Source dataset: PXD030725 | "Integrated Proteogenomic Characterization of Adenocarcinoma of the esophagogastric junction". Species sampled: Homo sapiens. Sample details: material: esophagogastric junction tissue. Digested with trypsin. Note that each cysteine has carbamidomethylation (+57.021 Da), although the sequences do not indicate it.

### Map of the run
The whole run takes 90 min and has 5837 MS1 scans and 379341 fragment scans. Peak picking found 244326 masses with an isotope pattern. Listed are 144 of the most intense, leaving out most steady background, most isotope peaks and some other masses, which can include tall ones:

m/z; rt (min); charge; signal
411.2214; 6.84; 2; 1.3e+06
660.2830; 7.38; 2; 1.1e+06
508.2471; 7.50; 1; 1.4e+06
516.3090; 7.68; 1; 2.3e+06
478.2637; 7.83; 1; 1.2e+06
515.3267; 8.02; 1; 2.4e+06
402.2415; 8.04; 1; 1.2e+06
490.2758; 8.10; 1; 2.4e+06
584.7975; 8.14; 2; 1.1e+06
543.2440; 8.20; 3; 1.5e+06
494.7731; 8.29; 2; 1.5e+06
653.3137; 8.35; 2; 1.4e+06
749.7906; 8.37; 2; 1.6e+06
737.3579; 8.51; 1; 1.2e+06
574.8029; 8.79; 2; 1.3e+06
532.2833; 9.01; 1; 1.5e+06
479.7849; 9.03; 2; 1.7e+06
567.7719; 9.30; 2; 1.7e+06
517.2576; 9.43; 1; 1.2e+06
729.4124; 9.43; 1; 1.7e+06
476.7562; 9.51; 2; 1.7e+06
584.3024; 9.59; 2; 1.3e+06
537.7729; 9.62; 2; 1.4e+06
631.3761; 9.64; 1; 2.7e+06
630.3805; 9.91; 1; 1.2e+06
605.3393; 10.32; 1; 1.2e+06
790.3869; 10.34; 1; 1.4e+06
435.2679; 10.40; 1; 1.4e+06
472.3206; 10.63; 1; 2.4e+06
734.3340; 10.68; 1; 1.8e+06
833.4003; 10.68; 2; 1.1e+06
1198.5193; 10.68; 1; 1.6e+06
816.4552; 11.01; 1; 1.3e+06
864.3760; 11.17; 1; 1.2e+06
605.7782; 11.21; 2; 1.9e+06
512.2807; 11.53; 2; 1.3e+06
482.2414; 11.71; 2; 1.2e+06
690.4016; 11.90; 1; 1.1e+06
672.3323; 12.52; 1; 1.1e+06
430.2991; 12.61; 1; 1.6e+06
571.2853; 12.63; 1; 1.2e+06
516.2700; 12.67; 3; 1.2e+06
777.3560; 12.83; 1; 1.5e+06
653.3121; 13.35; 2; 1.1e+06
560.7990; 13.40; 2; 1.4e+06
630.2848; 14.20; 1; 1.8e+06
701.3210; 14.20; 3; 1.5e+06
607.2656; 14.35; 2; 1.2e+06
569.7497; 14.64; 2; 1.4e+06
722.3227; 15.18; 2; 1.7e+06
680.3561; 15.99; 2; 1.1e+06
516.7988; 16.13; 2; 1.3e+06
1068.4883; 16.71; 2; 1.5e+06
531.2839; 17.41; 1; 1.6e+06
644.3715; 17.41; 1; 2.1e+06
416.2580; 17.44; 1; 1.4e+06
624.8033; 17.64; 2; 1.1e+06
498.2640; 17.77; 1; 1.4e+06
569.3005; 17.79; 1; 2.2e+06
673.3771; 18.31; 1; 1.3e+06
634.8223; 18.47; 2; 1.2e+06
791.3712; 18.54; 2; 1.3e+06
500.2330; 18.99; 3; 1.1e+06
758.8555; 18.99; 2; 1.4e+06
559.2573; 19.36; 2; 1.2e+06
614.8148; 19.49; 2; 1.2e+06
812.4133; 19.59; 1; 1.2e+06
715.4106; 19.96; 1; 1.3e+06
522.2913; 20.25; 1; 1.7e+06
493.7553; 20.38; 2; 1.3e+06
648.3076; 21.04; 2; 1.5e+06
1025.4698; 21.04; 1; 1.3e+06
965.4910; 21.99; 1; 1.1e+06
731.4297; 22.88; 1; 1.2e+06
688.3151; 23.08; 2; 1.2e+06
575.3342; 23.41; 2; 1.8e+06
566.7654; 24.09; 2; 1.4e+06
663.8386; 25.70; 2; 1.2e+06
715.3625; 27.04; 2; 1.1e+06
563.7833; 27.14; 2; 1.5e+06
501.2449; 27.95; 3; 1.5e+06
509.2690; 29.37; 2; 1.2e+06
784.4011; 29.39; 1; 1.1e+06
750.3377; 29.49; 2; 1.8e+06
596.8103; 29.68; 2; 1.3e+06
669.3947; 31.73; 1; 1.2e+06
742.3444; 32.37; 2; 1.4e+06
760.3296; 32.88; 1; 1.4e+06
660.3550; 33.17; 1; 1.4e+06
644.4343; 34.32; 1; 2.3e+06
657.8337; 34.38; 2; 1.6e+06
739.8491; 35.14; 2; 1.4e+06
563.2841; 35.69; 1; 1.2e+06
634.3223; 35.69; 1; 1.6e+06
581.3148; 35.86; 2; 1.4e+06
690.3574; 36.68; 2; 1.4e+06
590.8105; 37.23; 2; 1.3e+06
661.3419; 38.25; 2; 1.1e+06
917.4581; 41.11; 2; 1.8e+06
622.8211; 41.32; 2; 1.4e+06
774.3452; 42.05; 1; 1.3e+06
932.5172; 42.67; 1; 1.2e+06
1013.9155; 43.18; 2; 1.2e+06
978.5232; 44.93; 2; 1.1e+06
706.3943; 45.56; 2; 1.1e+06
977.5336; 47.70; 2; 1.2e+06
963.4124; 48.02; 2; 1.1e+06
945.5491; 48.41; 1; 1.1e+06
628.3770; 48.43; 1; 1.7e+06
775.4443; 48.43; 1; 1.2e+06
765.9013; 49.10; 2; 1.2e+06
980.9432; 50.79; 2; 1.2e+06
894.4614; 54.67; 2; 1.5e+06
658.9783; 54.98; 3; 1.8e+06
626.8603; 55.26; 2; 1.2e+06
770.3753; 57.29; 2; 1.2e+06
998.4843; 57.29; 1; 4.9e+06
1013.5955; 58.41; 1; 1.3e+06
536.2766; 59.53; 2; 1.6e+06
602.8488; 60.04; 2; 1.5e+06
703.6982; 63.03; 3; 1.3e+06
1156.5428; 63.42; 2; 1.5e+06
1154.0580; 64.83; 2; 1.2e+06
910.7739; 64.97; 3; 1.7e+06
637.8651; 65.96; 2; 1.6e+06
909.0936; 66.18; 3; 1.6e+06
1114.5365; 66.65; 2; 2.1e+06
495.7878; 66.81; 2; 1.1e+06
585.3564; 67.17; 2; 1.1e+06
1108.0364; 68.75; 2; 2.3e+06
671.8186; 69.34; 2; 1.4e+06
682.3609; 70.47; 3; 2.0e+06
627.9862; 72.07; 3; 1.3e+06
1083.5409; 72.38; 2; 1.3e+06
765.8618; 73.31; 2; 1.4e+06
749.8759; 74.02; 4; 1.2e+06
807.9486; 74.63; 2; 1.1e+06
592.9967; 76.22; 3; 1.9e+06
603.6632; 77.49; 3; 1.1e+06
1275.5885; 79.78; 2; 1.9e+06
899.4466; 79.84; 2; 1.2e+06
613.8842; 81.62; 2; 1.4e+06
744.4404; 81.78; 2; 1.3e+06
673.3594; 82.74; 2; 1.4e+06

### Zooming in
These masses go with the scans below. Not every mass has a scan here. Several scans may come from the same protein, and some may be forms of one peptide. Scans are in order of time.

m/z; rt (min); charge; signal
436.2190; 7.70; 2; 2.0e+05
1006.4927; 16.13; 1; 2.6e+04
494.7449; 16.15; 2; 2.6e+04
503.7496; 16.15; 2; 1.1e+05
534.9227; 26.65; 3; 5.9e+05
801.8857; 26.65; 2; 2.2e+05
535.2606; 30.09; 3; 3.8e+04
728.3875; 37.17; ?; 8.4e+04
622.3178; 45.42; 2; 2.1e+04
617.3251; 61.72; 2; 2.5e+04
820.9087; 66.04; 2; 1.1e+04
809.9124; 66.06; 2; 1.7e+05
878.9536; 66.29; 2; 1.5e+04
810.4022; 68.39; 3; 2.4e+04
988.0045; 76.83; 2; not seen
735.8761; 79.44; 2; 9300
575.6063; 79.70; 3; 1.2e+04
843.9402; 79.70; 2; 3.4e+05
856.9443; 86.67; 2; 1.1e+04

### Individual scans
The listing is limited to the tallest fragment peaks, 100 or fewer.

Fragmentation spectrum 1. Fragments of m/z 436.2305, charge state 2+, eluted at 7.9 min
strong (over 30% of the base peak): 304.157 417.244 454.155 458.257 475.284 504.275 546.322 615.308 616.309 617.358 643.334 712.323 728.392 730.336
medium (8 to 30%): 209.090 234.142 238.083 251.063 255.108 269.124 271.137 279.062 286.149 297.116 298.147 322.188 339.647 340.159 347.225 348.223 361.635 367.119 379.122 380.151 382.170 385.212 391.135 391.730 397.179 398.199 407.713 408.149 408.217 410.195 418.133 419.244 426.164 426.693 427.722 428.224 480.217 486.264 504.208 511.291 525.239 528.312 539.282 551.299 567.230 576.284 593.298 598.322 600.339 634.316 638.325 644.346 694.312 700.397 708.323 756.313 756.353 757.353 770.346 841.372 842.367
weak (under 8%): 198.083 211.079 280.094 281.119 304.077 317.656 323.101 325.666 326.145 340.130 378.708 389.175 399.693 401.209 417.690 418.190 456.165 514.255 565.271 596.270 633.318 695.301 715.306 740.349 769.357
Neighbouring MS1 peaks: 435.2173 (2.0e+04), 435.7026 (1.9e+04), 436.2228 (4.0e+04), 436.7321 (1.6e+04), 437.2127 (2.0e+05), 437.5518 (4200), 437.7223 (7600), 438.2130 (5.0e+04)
Fragment assignments: 234.142 [y2], 238.083 [b3-NH3], 255.108 [b3], 269.124 [internal NT(-h2o)A], 271.137 [internal AAQ], 326.145 [b4], 340.159 [internal NT(-h2o)AA], 347.225 [y3], 380.151 [b5-NH3], 397.179 [b5], 427.722 [prec-NH3^2+], 458.257 [y4-NH3], 475.284 [y4], 525.239 [b6], 528.312 [y5-H2O], 546.322 [y5], 600.339 [y6-NH3], 617.358 [y6], 638.325 [b7], 700.397 [y7], 708.323 [b8-NH3]
Hits:
1. GNT(-h2o)AAQLSK, 0.85
2. another sequence or form, 0.15
Protein: Leukocyte elastase inhibitor (SERPINB1, P30740)

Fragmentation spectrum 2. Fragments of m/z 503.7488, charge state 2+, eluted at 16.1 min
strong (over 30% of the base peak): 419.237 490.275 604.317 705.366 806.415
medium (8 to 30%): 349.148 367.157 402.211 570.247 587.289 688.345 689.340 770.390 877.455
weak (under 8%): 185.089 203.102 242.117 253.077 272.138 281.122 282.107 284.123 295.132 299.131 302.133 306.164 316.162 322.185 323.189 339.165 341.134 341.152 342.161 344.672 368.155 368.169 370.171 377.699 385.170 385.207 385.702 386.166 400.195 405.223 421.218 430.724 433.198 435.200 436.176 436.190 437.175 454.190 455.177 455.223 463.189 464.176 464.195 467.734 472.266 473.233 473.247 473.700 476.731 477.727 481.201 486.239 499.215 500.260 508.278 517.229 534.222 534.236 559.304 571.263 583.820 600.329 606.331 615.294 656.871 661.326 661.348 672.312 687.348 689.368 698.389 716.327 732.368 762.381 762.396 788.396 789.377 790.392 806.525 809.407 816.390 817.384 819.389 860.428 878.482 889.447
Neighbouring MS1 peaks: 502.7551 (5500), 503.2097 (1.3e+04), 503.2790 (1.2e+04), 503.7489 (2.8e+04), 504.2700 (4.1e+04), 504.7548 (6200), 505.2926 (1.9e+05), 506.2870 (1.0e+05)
Fragment assignments: 203.102 [internal TT], 284.123 [b3-H2O], 302.133 [b3], 316.162 [internal APF], 322.185 [y2], 344.672 [y6-NH3^2+], 385.170 [b4-H2O], 402.211 [y3-NH3], 419.237 [y3], 472.266 [y4-H2O], 473.247 [y4-NH3], 490.275 [y4], 499.215 [b5-H2O], 570.247 [b6-H2O], 587.289 [y5-NH3], 604.317 [y5], 687.348 [y6-H2O], 688.345 [y6-NH3], 705.366 [y6], 788.396 [y7-H2O], 789.377 [y7-NH3], 806.415 [y7], 860.428 [y8-NH3], 877.455 [y8]
Hits:
1. EATTNAPFR, 0.99
Protein: Leukocyte elastase inhibitor (SERPINB1, P30740)

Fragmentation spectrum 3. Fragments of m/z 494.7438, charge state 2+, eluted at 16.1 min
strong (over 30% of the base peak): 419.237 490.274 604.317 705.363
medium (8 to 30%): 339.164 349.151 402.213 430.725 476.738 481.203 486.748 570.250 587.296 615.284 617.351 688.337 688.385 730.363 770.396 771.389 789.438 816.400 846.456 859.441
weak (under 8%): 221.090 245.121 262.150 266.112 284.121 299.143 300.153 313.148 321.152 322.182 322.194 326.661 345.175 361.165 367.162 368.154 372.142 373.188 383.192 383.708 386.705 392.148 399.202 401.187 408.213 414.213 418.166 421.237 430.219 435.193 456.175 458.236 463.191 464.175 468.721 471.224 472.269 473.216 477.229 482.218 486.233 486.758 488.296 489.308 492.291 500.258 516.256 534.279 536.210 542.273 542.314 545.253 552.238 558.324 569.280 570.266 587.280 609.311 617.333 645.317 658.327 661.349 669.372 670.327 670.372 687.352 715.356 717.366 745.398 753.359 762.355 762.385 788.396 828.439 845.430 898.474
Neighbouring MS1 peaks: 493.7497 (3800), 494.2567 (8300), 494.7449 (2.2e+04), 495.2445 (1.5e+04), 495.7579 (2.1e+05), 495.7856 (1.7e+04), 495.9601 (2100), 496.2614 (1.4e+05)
Compared with scan 2, this peptide measures about 18.01 Da lighter. Recurring here: scan 2's y2, y3, y4, y5 and y6. Moved by the same mass: scan 2's b3 to 284.121, y7 to 788.396, y8 to 859.441.
Fragment assignments: 266.112 [b3-H2O], 284.121 [b3], 322.182 [y2], 367.162 [b4-H2O], 402.213 [y3-NH3], 419.237 [y3], 430.219 [y8^2+], 481.203 [b5-H2O], 486.233 [prec-NH3^2+], 490.274 [y4], 552.238 [b6-H2O], 570.250 [b6], 587.296 [y5-NH3], 604.317 [y5], 687.352 [y6-H2O], 688.337 [y6-NH3], 705.363 [y6], 770.396 [y7-H2O], 771.389 [y7-NH3], 788.396 [y7], 859.441 [y8]
Hits:
1. EAT(-h2o)TNAPFR, 0.90
Protein: Leukocyte elastase inhibitor (SERPINB1, P30740)

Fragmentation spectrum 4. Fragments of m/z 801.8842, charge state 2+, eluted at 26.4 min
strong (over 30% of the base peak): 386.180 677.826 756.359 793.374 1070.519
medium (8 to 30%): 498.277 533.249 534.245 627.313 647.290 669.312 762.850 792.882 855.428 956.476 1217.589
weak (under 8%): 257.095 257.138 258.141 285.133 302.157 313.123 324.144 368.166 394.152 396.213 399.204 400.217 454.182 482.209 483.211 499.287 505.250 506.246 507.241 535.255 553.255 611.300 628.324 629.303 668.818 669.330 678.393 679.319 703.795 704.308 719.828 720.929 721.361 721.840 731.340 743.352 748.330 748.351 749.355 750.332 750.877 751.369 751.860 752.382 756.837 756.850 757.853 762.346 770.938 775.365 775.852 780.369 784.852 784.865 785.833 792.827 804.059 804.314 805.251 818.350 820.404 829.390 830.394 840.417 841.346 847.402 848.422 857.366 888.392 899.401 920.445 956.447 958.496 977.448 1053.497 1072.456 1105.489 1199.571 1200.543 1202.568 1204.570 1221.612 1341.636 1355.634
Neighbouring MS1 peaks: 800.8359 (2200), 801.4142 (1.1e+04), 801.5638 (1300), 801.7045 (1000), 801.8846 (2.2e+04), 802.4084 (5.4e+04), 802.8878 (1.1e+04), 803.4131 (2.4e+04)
Fragment assignments: 257.138 [internal FH-CO], 285.133 [internal FH], 368.166 [b3-H2O], 386.180 [b3], 399.204 [y3], 498.277 [y4], 533.249 [b4], 553.255 [b9^2+], 627.313 [y5], 647.290 [b5], 668.818 [y11-H2O^2+], 669.312 [y11-NH3^2+], 677.826 [y11^2+], 748.351 [b6], 751.369 [y12^2+], 756.359 [y6], 792.882 [prec-H2O^2+], 793.374 [prec-NH3^2+], 829.390 [b7-H2O], 830.394 [b7-NH3], 847.402 [b7], 855.428 [y7], 956.476 [y8], 1053.497 [y9-NH3], 1070.519 [y9], 1105.489 [b9], 1199.571 [y10-H2O], 1200.543 [y10-NH3], 1204.570 [b10], 1217.589 [y10], 1341.636 [b11]
Hits:
1. TFHFNTVEEVHSR, 0.99
Protein: Leukocyte elastase inhibitor (SERPINB1, P30740)

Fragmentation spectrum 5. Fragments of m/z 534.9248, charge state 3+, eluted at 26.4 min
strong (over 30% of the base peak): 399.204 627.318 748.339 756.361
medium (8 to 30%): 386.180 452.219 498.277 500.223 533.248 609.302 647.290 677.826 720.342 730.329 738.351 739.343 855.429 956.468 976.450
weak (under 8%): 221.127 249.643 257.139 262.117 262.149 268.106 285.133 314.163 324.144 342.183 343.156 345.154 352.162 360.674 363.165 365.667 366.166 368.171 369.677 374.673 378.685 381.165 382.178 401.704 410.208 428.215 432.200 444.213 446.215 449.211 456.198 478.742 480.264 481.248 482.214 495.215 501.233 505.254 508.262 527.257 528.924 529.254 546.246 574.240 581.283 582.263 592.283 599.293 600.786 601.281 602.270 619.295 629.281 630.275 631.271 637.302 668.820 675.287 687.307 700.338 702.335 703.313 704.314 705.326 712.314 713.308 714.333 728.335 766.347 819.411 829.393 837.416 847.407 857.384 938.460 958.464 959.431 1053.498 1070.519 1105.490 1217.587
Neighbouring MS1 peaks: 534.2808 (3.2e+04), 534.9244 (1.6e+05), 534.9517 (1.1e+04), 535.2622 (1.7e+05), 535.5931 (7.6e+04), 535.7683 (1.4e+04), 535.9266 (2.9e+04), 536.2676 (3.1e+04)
Same neutral mass as scan 4, in a different charge state and at about the same time. The peaks in common include scan 4's y4, y5, y6, y7, y8, y9, y10 and y11^2+.
Fragment assignments: 221.127 [a2], 249.643 [y4^2+], 257.139 [internal FH-CO], 262.117 [internal FN], 262.149 [y2], 285.133 [internal FH], 314.163 [y5^2+], 345.154 [internal FNT-H2O], 363.165 [internal FNT], 365.667 [b6-H2O^2+], 368.171 [b3-H2O], 369.677 [y6-H2O^2+], 374.673 [b6^2+], 378.685 [y6^2+], 382.178 [y3-NH3], 386.180 [b3], 428.215 [y7^2+], 432.200 [internal FHF], 452.219 [y11^3+], 478.742 [y8^2+], 480.264 [y4-H2O], 481.248 [y4-NH3], 495.215 [internal EEVH], 498.277 [y4], 500.223 [internal HFNT], 505.254 [a4], 528.924 [prec-H2O^3+], 529.254 [prec-NH3^3+], 533.248 [b4], 546.246 [internal FHFN], 600.786 [y10-NH3^2+], 609.302 [y10^2+], 619.295 [a5], 627.318 [y5], 629.281 [b5-H2O], 647.290 [b5], 668.820 [y11-H2O^2+], 677.826 [y11^2+], 720.342 [a6], 730.329 [b6-H2O], 738.351 [y6-H2O], 748.339 [b6], 756.361 [y6], 819.411 [a7], 829.393 [b7-H2O], 837.416 [y7-H2O], 847.407 [b7], 855.429 [y7], 938.460 [y8-H2O], 956.468 [y8], 959.431 [b8-NH3], 976.450 [b8], 1053.498 [y9-NH3], 1070.519 [y9], 1105.490 [b9], 1217.587 [y10]
Hits:
1. TFHFNTVEEVHSR, 0.99
Protein: Leukocyte elastase inhibitor (SERPINB1, P30740)

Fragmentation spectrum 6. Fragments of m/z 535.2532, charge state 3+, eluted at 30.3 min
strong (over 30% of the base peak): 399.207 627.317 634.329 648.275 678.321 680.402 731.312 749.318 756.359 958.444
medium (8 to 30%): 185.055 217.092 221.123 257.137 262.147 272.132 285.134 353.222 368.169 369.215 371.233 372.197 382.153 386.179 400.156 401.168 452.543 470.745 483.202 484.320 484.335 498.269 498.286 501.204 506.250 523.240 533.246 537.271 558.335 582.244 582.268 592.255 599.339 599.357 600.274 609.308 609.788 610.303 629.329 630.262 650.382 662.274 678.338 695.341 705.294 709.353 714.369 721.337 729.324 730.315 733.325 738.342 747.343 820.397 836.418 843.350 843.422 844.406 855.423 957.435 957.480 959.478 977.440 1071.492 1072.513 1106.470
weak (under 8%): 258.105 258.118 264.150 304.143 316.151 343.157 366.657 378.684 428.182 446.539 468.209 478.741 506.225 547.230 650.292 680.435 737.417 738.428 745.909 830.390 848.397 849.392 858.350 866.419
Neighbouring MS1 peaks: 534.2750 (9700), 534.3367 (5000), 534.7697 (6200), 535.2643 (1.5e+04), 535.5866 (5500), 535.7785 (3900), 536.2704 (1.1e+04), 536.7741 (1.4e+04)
Relative to scan 4, this peptide measures about 0.98 Da heavier. The peaks in common include scan 4's b3, b4, y3, y4, y5, y6 and y7. Moved by the same mass: that scan's b5 to 648.275, b6 to 749.318, b7 to 848.397, b9 to 1106.470, y9 to 1071.492.
Fragment assignments: 221.123 [a2], 257.137 [internal FH-CO], 258.118 [b4-H2O^2+], 262.147 [y2], 285.134 [internal FH], 316.151 [internal N(deam)TV], 366.657 [b6-NH3^2+], 368.169 [b3-H2O], 378.684 [y6^2+], 386.179 [b3], 399.207 [y3], 400.156 [internal HFN(deam)], 452.543 [y11^3+], 478.741 [y8^2+], 498.269 [y4], 501.204 [internal HFN(deam)T], 533.246 [b4], 547.230 [internal FHFN(deam)], 609.308 [y5-H2O], 609.788 [y10^2+], 627.317 [y5], 630.262 [b5-H2O], 648.275 [b5], 678.321 [y11^2+], 731.312 [b6-H2O], 738.342 [y6-H2O], 749.318 [b6], 756.359 [y6], 820.397 [a7], 830.390 [b7-H2O], 848.397 [b7], 855.423 [y7], 977.440 [b8], 1071.492 [y9], 1106.470 [b9]
Hits:
1. TFHFN(deam)TVEEVHSR, 0.99
Protein: Leukocyte elastase inhibitor (SERPINB1, P30740)

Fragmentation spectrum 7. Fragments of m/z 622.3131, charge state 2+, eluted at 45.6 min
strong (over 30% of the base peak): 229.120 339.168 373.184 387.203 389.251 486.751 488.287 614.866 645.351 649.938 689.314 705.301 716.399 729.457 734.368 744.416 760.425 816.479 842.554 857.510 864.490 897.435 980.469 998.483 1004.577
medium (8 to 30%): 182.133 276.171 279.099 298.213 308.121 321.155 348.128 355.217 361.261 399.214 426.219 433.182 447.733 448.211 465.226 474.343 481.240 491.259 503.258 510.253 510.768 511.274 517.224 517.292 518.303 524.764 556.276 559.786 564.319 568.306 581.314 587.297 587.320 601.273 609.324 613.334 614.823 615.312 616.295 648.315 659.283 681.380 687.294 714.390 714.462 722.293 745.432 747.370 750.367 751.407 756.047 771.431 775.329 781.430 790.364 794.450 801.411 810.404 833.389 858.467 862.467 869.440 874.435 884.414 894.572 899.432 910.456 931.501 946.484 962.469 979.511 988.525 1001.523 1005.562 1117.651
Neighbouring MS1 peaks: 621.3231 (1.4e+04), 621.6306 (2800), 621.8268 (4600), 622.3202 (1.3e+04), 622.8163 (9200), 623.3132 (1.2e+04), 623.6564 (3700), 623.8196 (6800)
Fragment assignments: 229.120 [y2-NH3], 276.171 [b2], 361.261 [a3], 389.251 [b3], 510.253 [y4], 518.303 [b4], 734.368 [b6], 869.440 [a7], 897.435 [b7], 980.469 [b8-H2O], 998.483 [b8]
Hits:
1. FKLEESYTLN, 0.98
Protein: Leukocyte elastase inhibitor (SERPINB1, P30740)

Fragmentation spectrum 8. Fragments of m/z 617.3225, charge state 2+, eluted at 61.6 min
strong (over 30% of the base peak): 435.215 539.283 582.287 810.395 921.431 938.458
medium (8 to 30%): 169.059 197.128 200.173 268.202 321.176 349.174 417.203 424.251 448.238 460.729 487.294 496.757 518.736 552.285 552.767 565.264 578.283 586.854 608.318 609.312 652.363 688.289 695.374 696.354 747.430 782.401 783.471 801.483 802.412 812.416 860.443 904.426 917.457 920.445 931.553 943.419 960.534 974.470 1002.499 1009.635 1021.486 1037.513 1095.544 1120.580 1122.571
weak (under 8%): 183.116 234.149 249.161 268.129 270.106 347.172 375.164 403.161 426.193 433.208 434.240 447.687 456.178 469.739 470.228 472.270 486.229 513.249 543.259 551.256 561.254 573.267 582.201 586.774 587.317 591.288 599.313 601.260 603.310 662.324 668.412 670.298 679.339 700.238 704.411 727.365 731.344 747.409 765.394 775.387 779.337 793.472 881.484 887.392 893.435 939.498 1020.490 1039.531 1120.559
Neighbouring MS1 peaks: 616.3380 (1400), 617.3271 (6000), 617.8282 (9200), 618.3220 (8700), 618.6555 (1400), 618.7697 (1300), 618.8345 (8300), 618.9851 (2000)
Fragment assignments: 197.128 [b2], 234.149 [y2], 268.202 [a3], 321.176 [y3], 417.203 [y4-H2O], 424.251 [b4], 435.215 [y4], 460.729 [y8-H2O^2+], 469.739 [y8^2+], 539.283 [b5], 565.264 [y5-NH3], 582.287 [y5], 608.318 [prec-H2O^2+], 652.363 [b6], 695.374 [y6], 782.401 [b7-NH3], 810.395 [y7], 920.445 [y8-H2O], 921.431 [y8-NH3], 938.458 [y8], 1020.490 [y9-NH3], 1037.513 [y9]
Hits:
1. (+26)-LGVQDLFNSSK, 0.90
Protein: Leukocyte elastase inhibitor (SERPINB1, P30740)

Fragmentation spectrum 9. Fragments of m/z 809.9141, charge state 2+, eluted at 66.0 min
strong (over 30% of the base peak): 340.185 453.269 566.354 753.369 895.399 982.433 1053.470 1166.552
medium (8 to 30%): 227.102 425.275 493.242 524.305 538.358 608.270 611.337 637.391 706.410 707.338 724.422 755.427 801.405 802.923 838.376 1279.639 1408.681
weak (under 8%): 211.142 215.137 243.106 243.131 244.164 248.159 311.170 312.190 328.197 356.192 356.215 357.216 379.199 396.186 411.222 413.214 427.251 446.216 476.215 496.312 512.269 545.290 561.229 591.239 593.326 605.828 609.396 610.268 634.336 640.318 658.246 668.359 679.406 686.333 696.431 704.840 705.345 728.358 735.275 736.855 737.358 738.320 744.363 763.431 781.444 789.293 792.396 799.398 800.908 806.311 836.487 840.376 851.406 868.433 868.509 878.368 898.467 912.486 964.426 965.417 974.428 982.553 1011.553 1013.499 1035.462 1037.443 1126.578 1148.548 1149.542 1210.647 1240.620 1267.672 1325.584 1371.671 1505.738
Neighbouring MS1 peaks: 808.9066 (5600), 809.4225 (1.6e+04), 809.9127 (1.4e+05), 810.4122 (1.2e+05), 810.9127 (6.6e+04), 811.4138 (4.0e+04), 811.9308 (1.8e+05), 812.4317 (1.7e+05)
Fragment assignments: 211.142 [b2], 227.102 [internal PE], 248.159 [y2], 312.190 [a3], 340.185 [b3], 356.215 [internal ELL], 379.199 [y3], 425.275 [a4], 427.251 [internal ELLA], 453.269 [b4], 476.215 [y4-NH3], 493.242 [y4], 524.305 [internal PELLA], 538.358 [a5], 566.354 [b5], 591.239 [y5-NH3], 608.270 [y5], 609.396 [a6], 611.337 [internal PELLAS], 637.391 [b6], 640.318 [y12^2+], 696.431 [a7], 704.840 [y13^2+], 705.345 [y13^2+ isotope], 706.410 [b7-H2O], 707.338 [y6], 724.422 [b7], 744.363 [y14-H2O^2+], 753.369 [y14^2+], 763.431 [b8-H2O], 781.444 [b8], 800.908 [prec-H2O^2+], 801.405 [prec-NH3^2+], 838.376 [y7], 878.368 [y8-NH3], 895.399 [y8], 912.486 [b9], 964.426 [y9-H2O], 982.433 [y9], 1011.553 [b10], 1035.462 [y10-H2O], 1053.470 [y10], 1126.578 [b11], 1148.548 [y11-H2O], 1149.542 [y11-H2O isotope], 1166.552 [y11], 1240.620 [b12], 1279.639 [y12], 1371.671 [b13], 1408.681 [y13], 1505.738 [y14]
Hits:
1. IPELLASGMVDNMTK, 0.99
Protein: Leukocyte elastase inhibitor (SERPINB1, P30740)

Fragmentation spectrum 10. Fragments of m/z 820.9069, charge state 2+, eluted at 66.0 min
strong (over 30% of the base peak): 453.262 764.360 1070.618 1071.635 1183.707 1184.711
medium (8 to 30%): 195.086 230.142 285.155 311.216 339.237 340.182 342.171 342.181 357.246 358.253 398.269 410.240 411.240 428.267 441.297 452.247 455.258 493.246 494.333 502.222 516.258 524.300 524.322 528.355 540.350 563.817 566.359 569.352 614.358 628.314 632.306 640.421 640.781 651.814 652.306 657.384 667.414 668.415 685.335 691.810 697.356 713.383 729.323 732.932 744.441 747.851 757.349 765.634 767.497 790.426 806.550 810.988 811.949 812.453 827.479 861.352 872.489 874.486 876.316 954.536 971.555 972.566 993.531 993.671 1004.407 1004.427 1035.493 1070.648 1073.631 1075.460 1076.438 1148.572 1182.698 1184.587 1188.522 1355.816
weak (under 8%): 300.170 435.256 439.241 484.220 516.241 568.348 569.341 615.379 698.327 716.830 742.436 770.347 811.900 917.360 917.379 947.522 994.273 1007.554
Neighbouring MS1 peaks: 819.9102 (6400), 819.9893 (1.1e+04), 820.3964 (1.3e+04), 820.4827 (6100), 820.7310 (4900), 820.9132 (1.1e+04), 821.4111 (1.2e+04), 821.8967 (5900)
Against scan 9, the neutral mass is about 21.99 Da heavier. Recurring here: that scan's b3, b4, b5 and y4. Moved by the same mass: that scan's b11 to 1148.572, y6 to 729.323, y8 to 917.379, y9 to 1004.407, y10 to 1075.460.
Fragment assignments: 340.182 [b3], 435.256 [b4-H2O], 453.262 [b4], 493.246 [y4], 566.359 [b5], 729.323 [y6], 764.360 [y14^2+], 811.900 [prec-H2O^2+], 917.379 [y8], 993.531 [b10-H2O], 1004.407 [y9], 1075.460 [y10], 1148.572 [b11], 1188.522 [y11]
Hits:
1. IPELLASGMVDNMTK + a sodium ion in place of a proton (+21.982 Da) (site open), 0.90
Protein: Leukocyte elastase inhibitor (SERPINB1, P30740)

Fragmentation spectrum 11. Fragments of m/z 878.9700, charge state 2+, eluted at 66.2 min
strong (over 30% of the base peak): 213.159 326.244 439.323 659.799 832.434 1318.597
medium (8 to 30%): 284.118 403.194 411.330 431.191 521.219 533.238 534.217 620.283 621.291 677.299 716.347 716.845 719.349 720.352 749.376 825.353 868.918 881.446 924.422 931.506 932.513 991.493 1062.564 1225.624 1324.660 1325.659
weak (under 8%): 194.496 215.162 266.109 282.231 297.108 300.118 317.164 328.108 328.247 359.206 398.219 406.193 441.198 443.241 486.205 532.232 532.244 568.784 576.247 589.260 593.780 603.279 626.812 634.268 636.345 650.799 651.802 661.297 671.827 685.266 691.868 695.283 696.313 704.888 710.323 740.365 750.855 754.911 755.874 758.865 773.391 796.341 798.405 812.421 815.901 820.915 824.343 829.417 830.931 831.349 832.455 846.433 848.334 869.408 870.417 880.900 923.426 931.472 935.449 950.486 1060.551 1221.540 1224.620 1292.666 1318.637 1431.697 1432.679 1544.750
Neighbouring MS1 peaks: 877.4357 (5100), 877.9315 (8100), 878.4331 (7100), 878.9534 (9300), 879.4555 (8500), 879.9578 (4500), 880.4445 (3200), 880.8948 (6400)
Fragment assignments: 213.159 [b2], 326.244 [b3], 411.330 [a4], 431.191 [y8-NH3^2+], 439.323 [b4], 441.198 [internal LPDD], 650.799 [y12-H2O^2+], 659.799 [y12^2+], 685.266 [internal PDDIED], 716.347 [y13^2+], 716.845 [y13^2+ isotope], 749.376 [y7], 820.915 [y15-NH3^2+], 829.417 [y15^2+], 991.493 [y9], 1221.540 [y11], 1318.597 [y12], 1431.697 [y13], 1544.750 [y14]
Hits:
1. VILLPDDIEDESTGLK, 0.80
2. another sequence or form, 0.20
Protein: Leukocyte elastase inhibitor (SERPINB1, P30740), if the peptide is right

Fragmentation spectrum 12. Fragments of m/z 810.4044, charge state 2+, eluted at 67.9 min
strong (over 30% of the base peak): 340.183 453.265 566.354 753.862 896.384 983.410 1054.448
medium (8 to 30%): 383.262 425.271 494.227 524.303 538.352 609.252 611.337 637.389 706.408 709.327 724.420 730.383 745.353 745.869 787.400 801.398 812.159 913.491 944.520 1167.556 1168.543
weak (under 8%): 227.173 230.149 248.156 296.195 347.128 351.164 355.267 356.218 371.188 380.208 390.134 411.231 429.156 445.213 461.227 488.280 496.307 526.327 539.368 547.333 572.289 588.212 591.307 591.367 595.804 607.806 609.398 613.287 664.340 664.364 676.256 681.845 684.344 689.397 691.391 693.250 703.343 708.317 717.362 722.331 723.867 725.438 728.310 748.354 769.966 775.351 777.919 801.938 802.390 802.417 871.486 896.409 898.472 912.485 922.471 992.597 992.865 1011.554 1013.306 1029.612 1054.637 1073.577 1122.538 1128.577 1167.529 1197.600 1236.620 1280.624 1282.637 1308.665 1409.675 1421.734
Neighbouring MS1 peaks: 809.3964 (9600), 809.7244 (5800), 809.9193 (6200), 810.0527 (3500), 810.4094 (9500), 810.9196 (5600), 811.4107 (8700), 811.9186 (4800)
Compared with scan 9, this peptide measures about 0.98 Da heavier. The peaks in common include scan 9's b3, b4, b5, b6, b7, b9, b10 and y2. Moved by the same mass: that scan's y4 to 494.227, y5 to 609.252, y6 to 708.317, y8 to 896.384, y9 to 983.410.
Fragment assignments: 227.173 [internal LL], 230.149 [y2-H2O], 248.156 [y2], 340.183 [b3], 356.218 [internal ELL], 425.271 [a4], 453.265 [b4], 494.227 [y4], 524.303 [internal PELLA], 566.354 [b5], 609.252 [y5], 609.398 [a6], 611.337 [internal PELLAS], 637.389 [b6], 706.408 [b7-H2O], 708.317 [y6], 724.420 [b7], 745.353 [y14-NH3^2+], 753.862 [y14^2+], 801.398 [prec-H2O^2+], 896.384 [y8], 912.485 [b9], 983.410 [y9], 1011.554 [b10], 1054.448 [y10], 1167.529 [y11], 1280.624 [y12], 1409.675 [y13]
Hits:
1. IPELLASGMVDN(deam)MTK, 0.95
Protein: Leukocyte elastase inhibitor (SERPINB1, P30740)

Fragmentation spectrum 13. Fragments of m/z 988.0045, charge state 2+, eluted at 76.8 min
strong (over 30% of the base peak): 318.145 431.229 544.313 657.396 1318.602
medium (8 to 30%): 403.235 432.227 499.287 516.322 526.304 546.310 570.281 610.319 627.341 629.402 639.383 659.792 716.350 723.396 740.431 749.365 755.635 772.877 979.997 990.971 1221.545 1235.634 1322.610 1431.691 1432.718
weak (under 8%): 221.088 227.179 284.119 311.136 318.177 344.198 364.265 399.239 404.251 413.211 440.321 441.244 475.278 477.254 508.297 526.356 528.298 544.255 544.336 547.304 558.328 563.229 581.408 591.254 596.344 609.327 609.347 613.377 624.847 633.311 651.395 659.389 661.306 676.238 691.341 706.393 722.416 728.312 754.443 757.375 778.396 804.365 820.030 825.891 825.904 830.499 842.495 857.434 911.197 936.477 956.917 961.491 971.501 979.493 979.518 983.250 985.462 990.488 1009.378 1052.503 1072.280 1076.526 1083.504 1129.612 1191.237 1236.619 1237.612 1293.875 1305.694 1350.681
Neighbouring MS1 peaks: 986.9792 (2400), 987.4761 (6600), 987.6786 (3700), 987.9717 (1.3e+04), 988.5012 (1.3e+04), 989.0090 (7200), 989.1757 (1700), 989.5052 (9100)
Fragment assignments: 318.145 [b3], 344.198 [internal MVI], 403.235 [a4], 431.229 [b4], 526.304 [b5-H2O], 544.313 [b5], 629.402 [a6], 639.383 [b6-H2O], 657.396 [b6], 659.792 [y12^2+], 716.350 [y13^2+], 749.365 [y7], 754.443 [b7], 772.877 [y14^2+], 979.493 [prec-NH3^2+], 1221.545 [y11], 1318.602 [y12], 1431.691 [y13]
Hits:
1. SMVILLPDDIEDESTGLK, 0.80
2. another sequence or form, 0.20
Protein: Leukocyte elastase inhibitor (SERPINB1, P30740), if the peptide is right

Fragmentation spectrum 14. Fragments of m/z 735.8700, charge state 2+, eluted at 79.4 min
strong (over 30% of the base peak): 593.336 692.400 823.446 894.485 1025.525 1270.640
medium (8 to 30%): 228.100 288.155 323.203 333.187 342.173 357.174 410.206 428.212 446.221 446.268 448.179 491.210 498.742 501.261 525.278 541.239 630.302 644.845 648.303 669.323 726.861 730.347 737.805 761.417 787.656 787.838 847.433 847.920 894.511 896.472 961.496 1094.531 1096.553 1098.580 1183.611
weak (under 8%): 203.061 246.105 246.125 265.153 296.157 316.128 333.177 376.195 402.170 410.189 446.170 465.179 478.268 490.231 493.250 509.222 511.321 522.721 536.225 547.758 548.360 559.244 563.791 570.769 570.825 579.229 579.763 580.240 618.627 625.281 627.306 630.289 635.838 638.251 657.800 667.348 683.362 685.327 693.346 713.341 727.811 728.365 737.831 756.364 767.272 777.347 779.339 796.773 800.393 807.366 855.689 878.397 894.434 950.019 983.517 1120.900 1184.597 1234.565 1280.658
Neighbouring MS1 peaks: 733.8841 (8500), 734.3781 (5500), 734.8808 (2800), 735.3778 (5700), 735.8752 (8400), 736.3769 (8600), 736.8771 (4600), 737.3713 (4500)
Fragment assignments: 288.155 [b3], 333.187 [y3], 357.174 [b4-H2O], 428.212 [b5-H2O], 446.221 [b5], 446.268 [y4], 559.244 [b6-H2O], 593.336 [y5], 627.306 [y12-NH3^2+], 630.289 [b7-H2O], 648.303 [b7], 683.362 [y13-H2O^2+], 692.400 [y6], 726.861 [prec-H2O^2+], 779.339 [b8], 823.446 [y7], 878.397 [b9], 894.485 [y8], 1025.525 [y9], 1096.553 [y10], 1183.611 [y11], 1270.640 [y12]
Hits:
1. SISSAMAMVFLGTR, 0.99
Protein: Leukocyte elastase inhibitor (SERPINB1, P30740)

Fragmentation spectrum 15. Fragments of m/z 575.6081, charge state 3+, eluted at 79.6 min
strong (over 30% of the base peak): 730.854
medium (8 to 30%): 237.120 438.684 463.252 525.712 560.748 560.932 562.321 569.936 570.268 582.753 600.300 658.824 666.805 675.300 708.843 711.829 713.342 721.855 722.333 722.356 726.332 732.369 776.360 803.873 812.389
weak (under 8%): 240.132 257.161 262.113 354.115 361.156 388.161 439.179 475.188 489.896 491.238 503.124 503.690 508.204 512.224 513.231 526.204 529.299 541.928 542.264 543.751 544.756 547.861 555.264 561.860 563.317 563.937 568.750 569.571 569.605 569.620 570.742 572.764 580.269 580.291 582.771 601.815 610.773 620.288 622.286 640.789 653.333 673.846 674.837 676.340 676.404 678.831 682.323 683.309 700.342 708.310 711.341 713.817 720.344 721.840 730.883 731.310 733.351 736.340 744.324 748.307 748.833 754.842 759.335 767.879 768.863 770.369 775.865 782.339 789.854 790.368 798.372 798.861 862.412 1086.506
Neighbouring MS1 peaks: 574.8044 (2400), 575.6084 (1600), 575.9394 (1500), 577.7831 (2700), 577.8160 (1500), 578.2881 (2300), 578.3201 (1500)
Fragment assignments: 237.120 [a2], 257.161 [y2-H2O], 361.156 [b3-H2O], 463.252 [y4], 541.928 [y13^3+], 543.751 [y9^2+], 562.321 [y5], 569.605 [prec-H2O^3+], 569.936 [prec-NH3^3+], 570.268 [prec-NH3^3+ isotope], 600.300 [y10^2+], 622.286 [b5-NH3], 673.846 [y11^2+], 721.855 [y12-H2O^2+], 722.356 [y12-NH3^2+], 730.854 [y12^2+], 803.873 [y13-NH3^2+], 812.389 [y13^2+], 1086.506 [y9]
Hits:
1. TYNFLPEFLVSTQK and a calcium ion in place of two protons (+37.947 Da), position not fixed by the fragments, 0.90
Protein: Leukocyte elastase inhibitor (SERPINB1, P30740)

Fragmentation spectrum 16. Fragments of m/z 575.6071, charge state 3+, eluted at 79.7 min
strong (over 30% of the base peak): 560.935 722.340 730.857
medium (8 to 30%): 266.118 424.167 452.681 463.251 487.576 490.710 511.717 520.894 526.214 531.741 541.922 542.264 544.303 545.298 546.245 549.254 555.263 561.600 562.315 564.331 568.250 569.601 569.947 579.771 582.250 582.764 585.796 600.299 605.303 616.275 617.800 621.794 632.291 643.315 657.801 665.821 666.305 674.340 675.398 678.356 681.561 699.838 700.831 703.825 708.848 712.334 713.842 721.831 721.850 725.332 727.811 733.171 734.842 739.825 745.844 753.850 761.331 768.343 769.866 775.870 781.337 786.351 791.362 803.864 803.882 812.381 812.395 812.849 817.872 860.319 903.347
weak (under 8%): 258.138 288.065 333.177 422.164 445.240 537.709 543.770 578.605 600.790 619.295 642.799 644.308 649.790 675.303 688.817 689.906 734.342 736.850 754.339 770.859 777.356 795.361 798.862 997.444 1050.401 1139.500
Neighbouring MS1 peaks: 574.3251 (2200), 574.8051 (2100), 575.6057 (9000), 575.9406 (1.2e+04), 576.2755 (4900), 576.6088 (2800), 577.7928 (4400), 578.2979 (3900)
Same precursor as scan 15 and at about the same time. The peaks in common include scan 15's y4, y5, y10^2+, y12^2+ and y13^2+.
Fragment assignments: 445.240 [y4-H2O], 463.251 [y4], 487.576 [y12^3+], 543.770 [y9^2+], 544.303 [y5-H2O], 545.298 [y5-NH3], 562.315 [y5], 569.601 [prec-H2O^3+], 569.947 [prec-NH3^3+], 600.299 [y10^2+], 675.398 [y6], 721.850 [y12-H2O^2+], 722.340 [y12-NH3^2+], 730.857 [y12^2+], 803.882 [y13-NH3^2+], 812.395 [y13^2+], 903.347 [b7]
Hits:
1. TYNFLPEFLVSTQK + a calcium ion in place of two protons (+37.947 Da) (site open), 0.90
Protein: Leukocyte elastase inhibitor (SERPINB1, P30740)

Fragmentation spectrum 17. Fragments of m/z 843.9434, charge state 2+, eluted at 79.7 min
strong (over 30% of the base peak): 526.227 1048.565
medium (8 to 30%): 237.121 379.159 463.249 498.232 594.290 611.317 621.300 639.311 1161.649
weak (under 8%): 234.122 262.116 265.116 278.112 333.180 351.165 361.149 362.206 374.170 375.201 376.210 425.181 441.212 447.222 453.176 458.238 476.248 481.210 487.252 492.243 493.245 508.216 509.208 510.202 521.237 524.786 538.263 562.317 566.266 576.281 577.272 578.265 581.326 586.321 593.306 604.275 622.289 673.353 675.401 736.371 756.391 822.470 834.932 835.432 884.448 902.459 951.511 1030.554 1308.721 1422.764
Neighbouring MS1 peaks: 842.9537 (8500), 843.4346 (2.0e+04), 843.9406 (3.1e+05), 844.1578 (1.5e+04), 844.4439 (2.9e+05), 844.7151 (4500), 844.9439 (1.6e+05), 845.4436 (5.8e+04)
Against scan 16, this peptide measures about 37.93 Da lighter. Shared peaks include that scan's y4, y5 and y6. Moved by the same mass, divided by the ion's charge: scan 16's y10^2+ to 581.326.
Fragment assignments: 234.122 [internal NF-CO], 237.121 [a2], 262.116 [internal NF], 265.116 [b2], 278.112 [internal YN], 351.165 [a3], 361.149 [b3-H2O], 374.170 [internal PEF], 375.201 [internal NFL], 379.159 [b3], 425.181 [internal YNF], 463.249 [y4], 487.252 [internal FLPE], 498.232 [a4], 508.216 [b4-H2O], 524.786 [y9^2+], 526.227 [b4], 538.263 [internal YNFL], 562.317 [y5], 581.326 [y10^2+], 586.321 [internal PEFLV], 611.317 [a5], 621.300 [b5-H2O], 622.289 [b5-NH3], 639.311 [b5], 673.353 [internal PEFLVS], 675.401 [y6], 736.371 [b6], 822.470 [y7], 834.932 [prec-H2O^2+], 835.432 [prec-NH3^2+], 951.511 [y8], 1030.554 [y9-H2O], 1048.565 [y9], 1161.649 [y10], 1308.721 [y11], 1422.764 [y12]
Hits:
1. TYNFLPEFLVSTQK, 0.99
Protein: Leukocyte elastase inhibitor (SERPINB1, P30740)

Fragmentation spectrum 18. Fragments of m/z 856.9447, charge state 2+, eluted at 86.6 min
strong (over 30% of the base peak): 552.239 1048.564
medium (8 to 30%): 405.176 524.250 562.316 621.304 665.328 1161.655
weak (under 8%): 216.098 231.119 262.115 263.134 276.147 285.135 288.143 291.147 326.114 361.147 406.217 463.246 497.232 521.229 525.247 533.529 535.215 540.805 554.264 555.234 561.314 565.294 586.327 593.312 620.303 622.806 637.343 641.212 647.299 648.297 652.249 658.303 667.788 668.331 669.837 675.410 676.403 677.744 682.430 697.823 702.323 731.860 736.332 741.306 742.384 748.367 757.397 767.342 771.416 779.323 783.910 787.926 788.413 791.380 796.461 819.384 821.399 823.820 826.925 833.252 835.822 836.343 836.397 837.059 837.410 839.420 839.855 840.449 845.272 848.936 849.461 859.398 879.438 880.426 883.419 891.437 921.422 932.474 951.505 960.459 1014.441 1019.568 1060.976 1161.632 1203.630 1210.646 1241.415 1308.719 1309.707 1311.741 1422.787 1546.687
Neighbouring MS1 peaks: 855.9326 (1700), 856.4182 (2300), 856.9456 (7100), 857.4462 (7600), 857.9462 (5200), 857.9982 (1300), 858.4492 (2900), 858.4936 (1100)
Relative to scan 17, the neutral mass is about 26.00 Da heavier. Recurring here: that scan's y4, y5, y6, y8, y9, y10, y11 and y12. Moved by the same mass: scan 17's b4 to 552.239, b5 to 665.328.
Fragment assignments: 263.134 [a2], 405.176 [b3], 463.246 [y4], 524.250 [a4], 535.215 [b4-NH3], 552.239 [b4], 562.316 [y5], 648.297 [b5-NH3], 665.328 [b5], 675.410 [y6], 891.437 [b7], 951.505 [y8], 1048.564 [y9], 1161.655 [y10], 1308.719 [y11], 1422.787 [y12]
Hits:
1. (+26)-TYNFLPEFLVSTQK, 0.90
Protein: Leukocyte elastase inhibitor (SERPINB1, P30740)

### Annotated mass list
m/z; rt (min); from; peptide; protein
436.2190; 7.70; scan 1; GNT(-h2o)AAQLSK; SERPINB1
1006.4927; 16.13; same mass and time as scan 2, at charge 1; EATTNAPFR; SERPINB1
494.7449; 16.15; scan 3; EAT(-h2o)TNAPFR; SERPINB1
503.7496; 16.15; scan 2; EATTNAPFR; SERPINB1
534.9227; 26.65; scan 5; TFHFNTVEEVHSR; SERPINB1
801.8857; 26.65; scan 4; TFHFNTVEEVHSR; SERPINB1
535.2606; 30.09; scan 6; TFHFN(deam)TVEEVHSR; SERPINB1
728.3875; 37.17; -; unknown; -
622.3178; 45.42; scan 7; FKLEESYTLN; SERPINB1
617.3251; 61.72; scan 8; (+26)-LGVQDLFNSSK; SERPINB1
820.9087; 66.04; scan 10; IPELLASGMVDNMTK plus a sodium ion in place of a proton (+21.982 Da), site not determined; SERPINB1
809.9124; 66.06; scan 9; IPELLASGMVDNMTK; SERPINB1
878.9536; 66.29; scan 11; VILLPDDIEDESTGLK (uncertain); SERPINB1, if the peptide is right
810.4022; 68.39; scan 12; IPELLASGMVDN(deam)MTK; SERPINB1
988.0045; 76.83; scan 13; SMVILLPDDIEDESTGLK (uncertain); SERPINB1, if the peptide is right
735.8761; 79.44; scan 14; SISSAMAMVFLGTR; SERPINB1
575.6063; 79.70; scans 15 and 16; TYNFLPEFLVSTQK with a calcium ion in place of two protons (+37.947 Da); the site is not settled; SERPINB1
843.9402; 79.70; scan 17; TYNFLPEFLVSTQK; SERPINB1
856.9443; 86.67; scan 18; (+26)-TYNFLPEFLVSTQK; SERPINB1

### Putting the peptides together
- Scans 1, 2, 3, 4, 5, 6, 7, 8, 9, 10, 12, 14, 15, 16, 17 and 18: 8 peptides of Leukocyte elastase inhibitor (SERPINB1, P30740). These scans cover residues 34-69, 97-110, 144-158, 178-186, 276-285 and 291-301 of its 379 residues. Scans 11 and 13 may belong here too.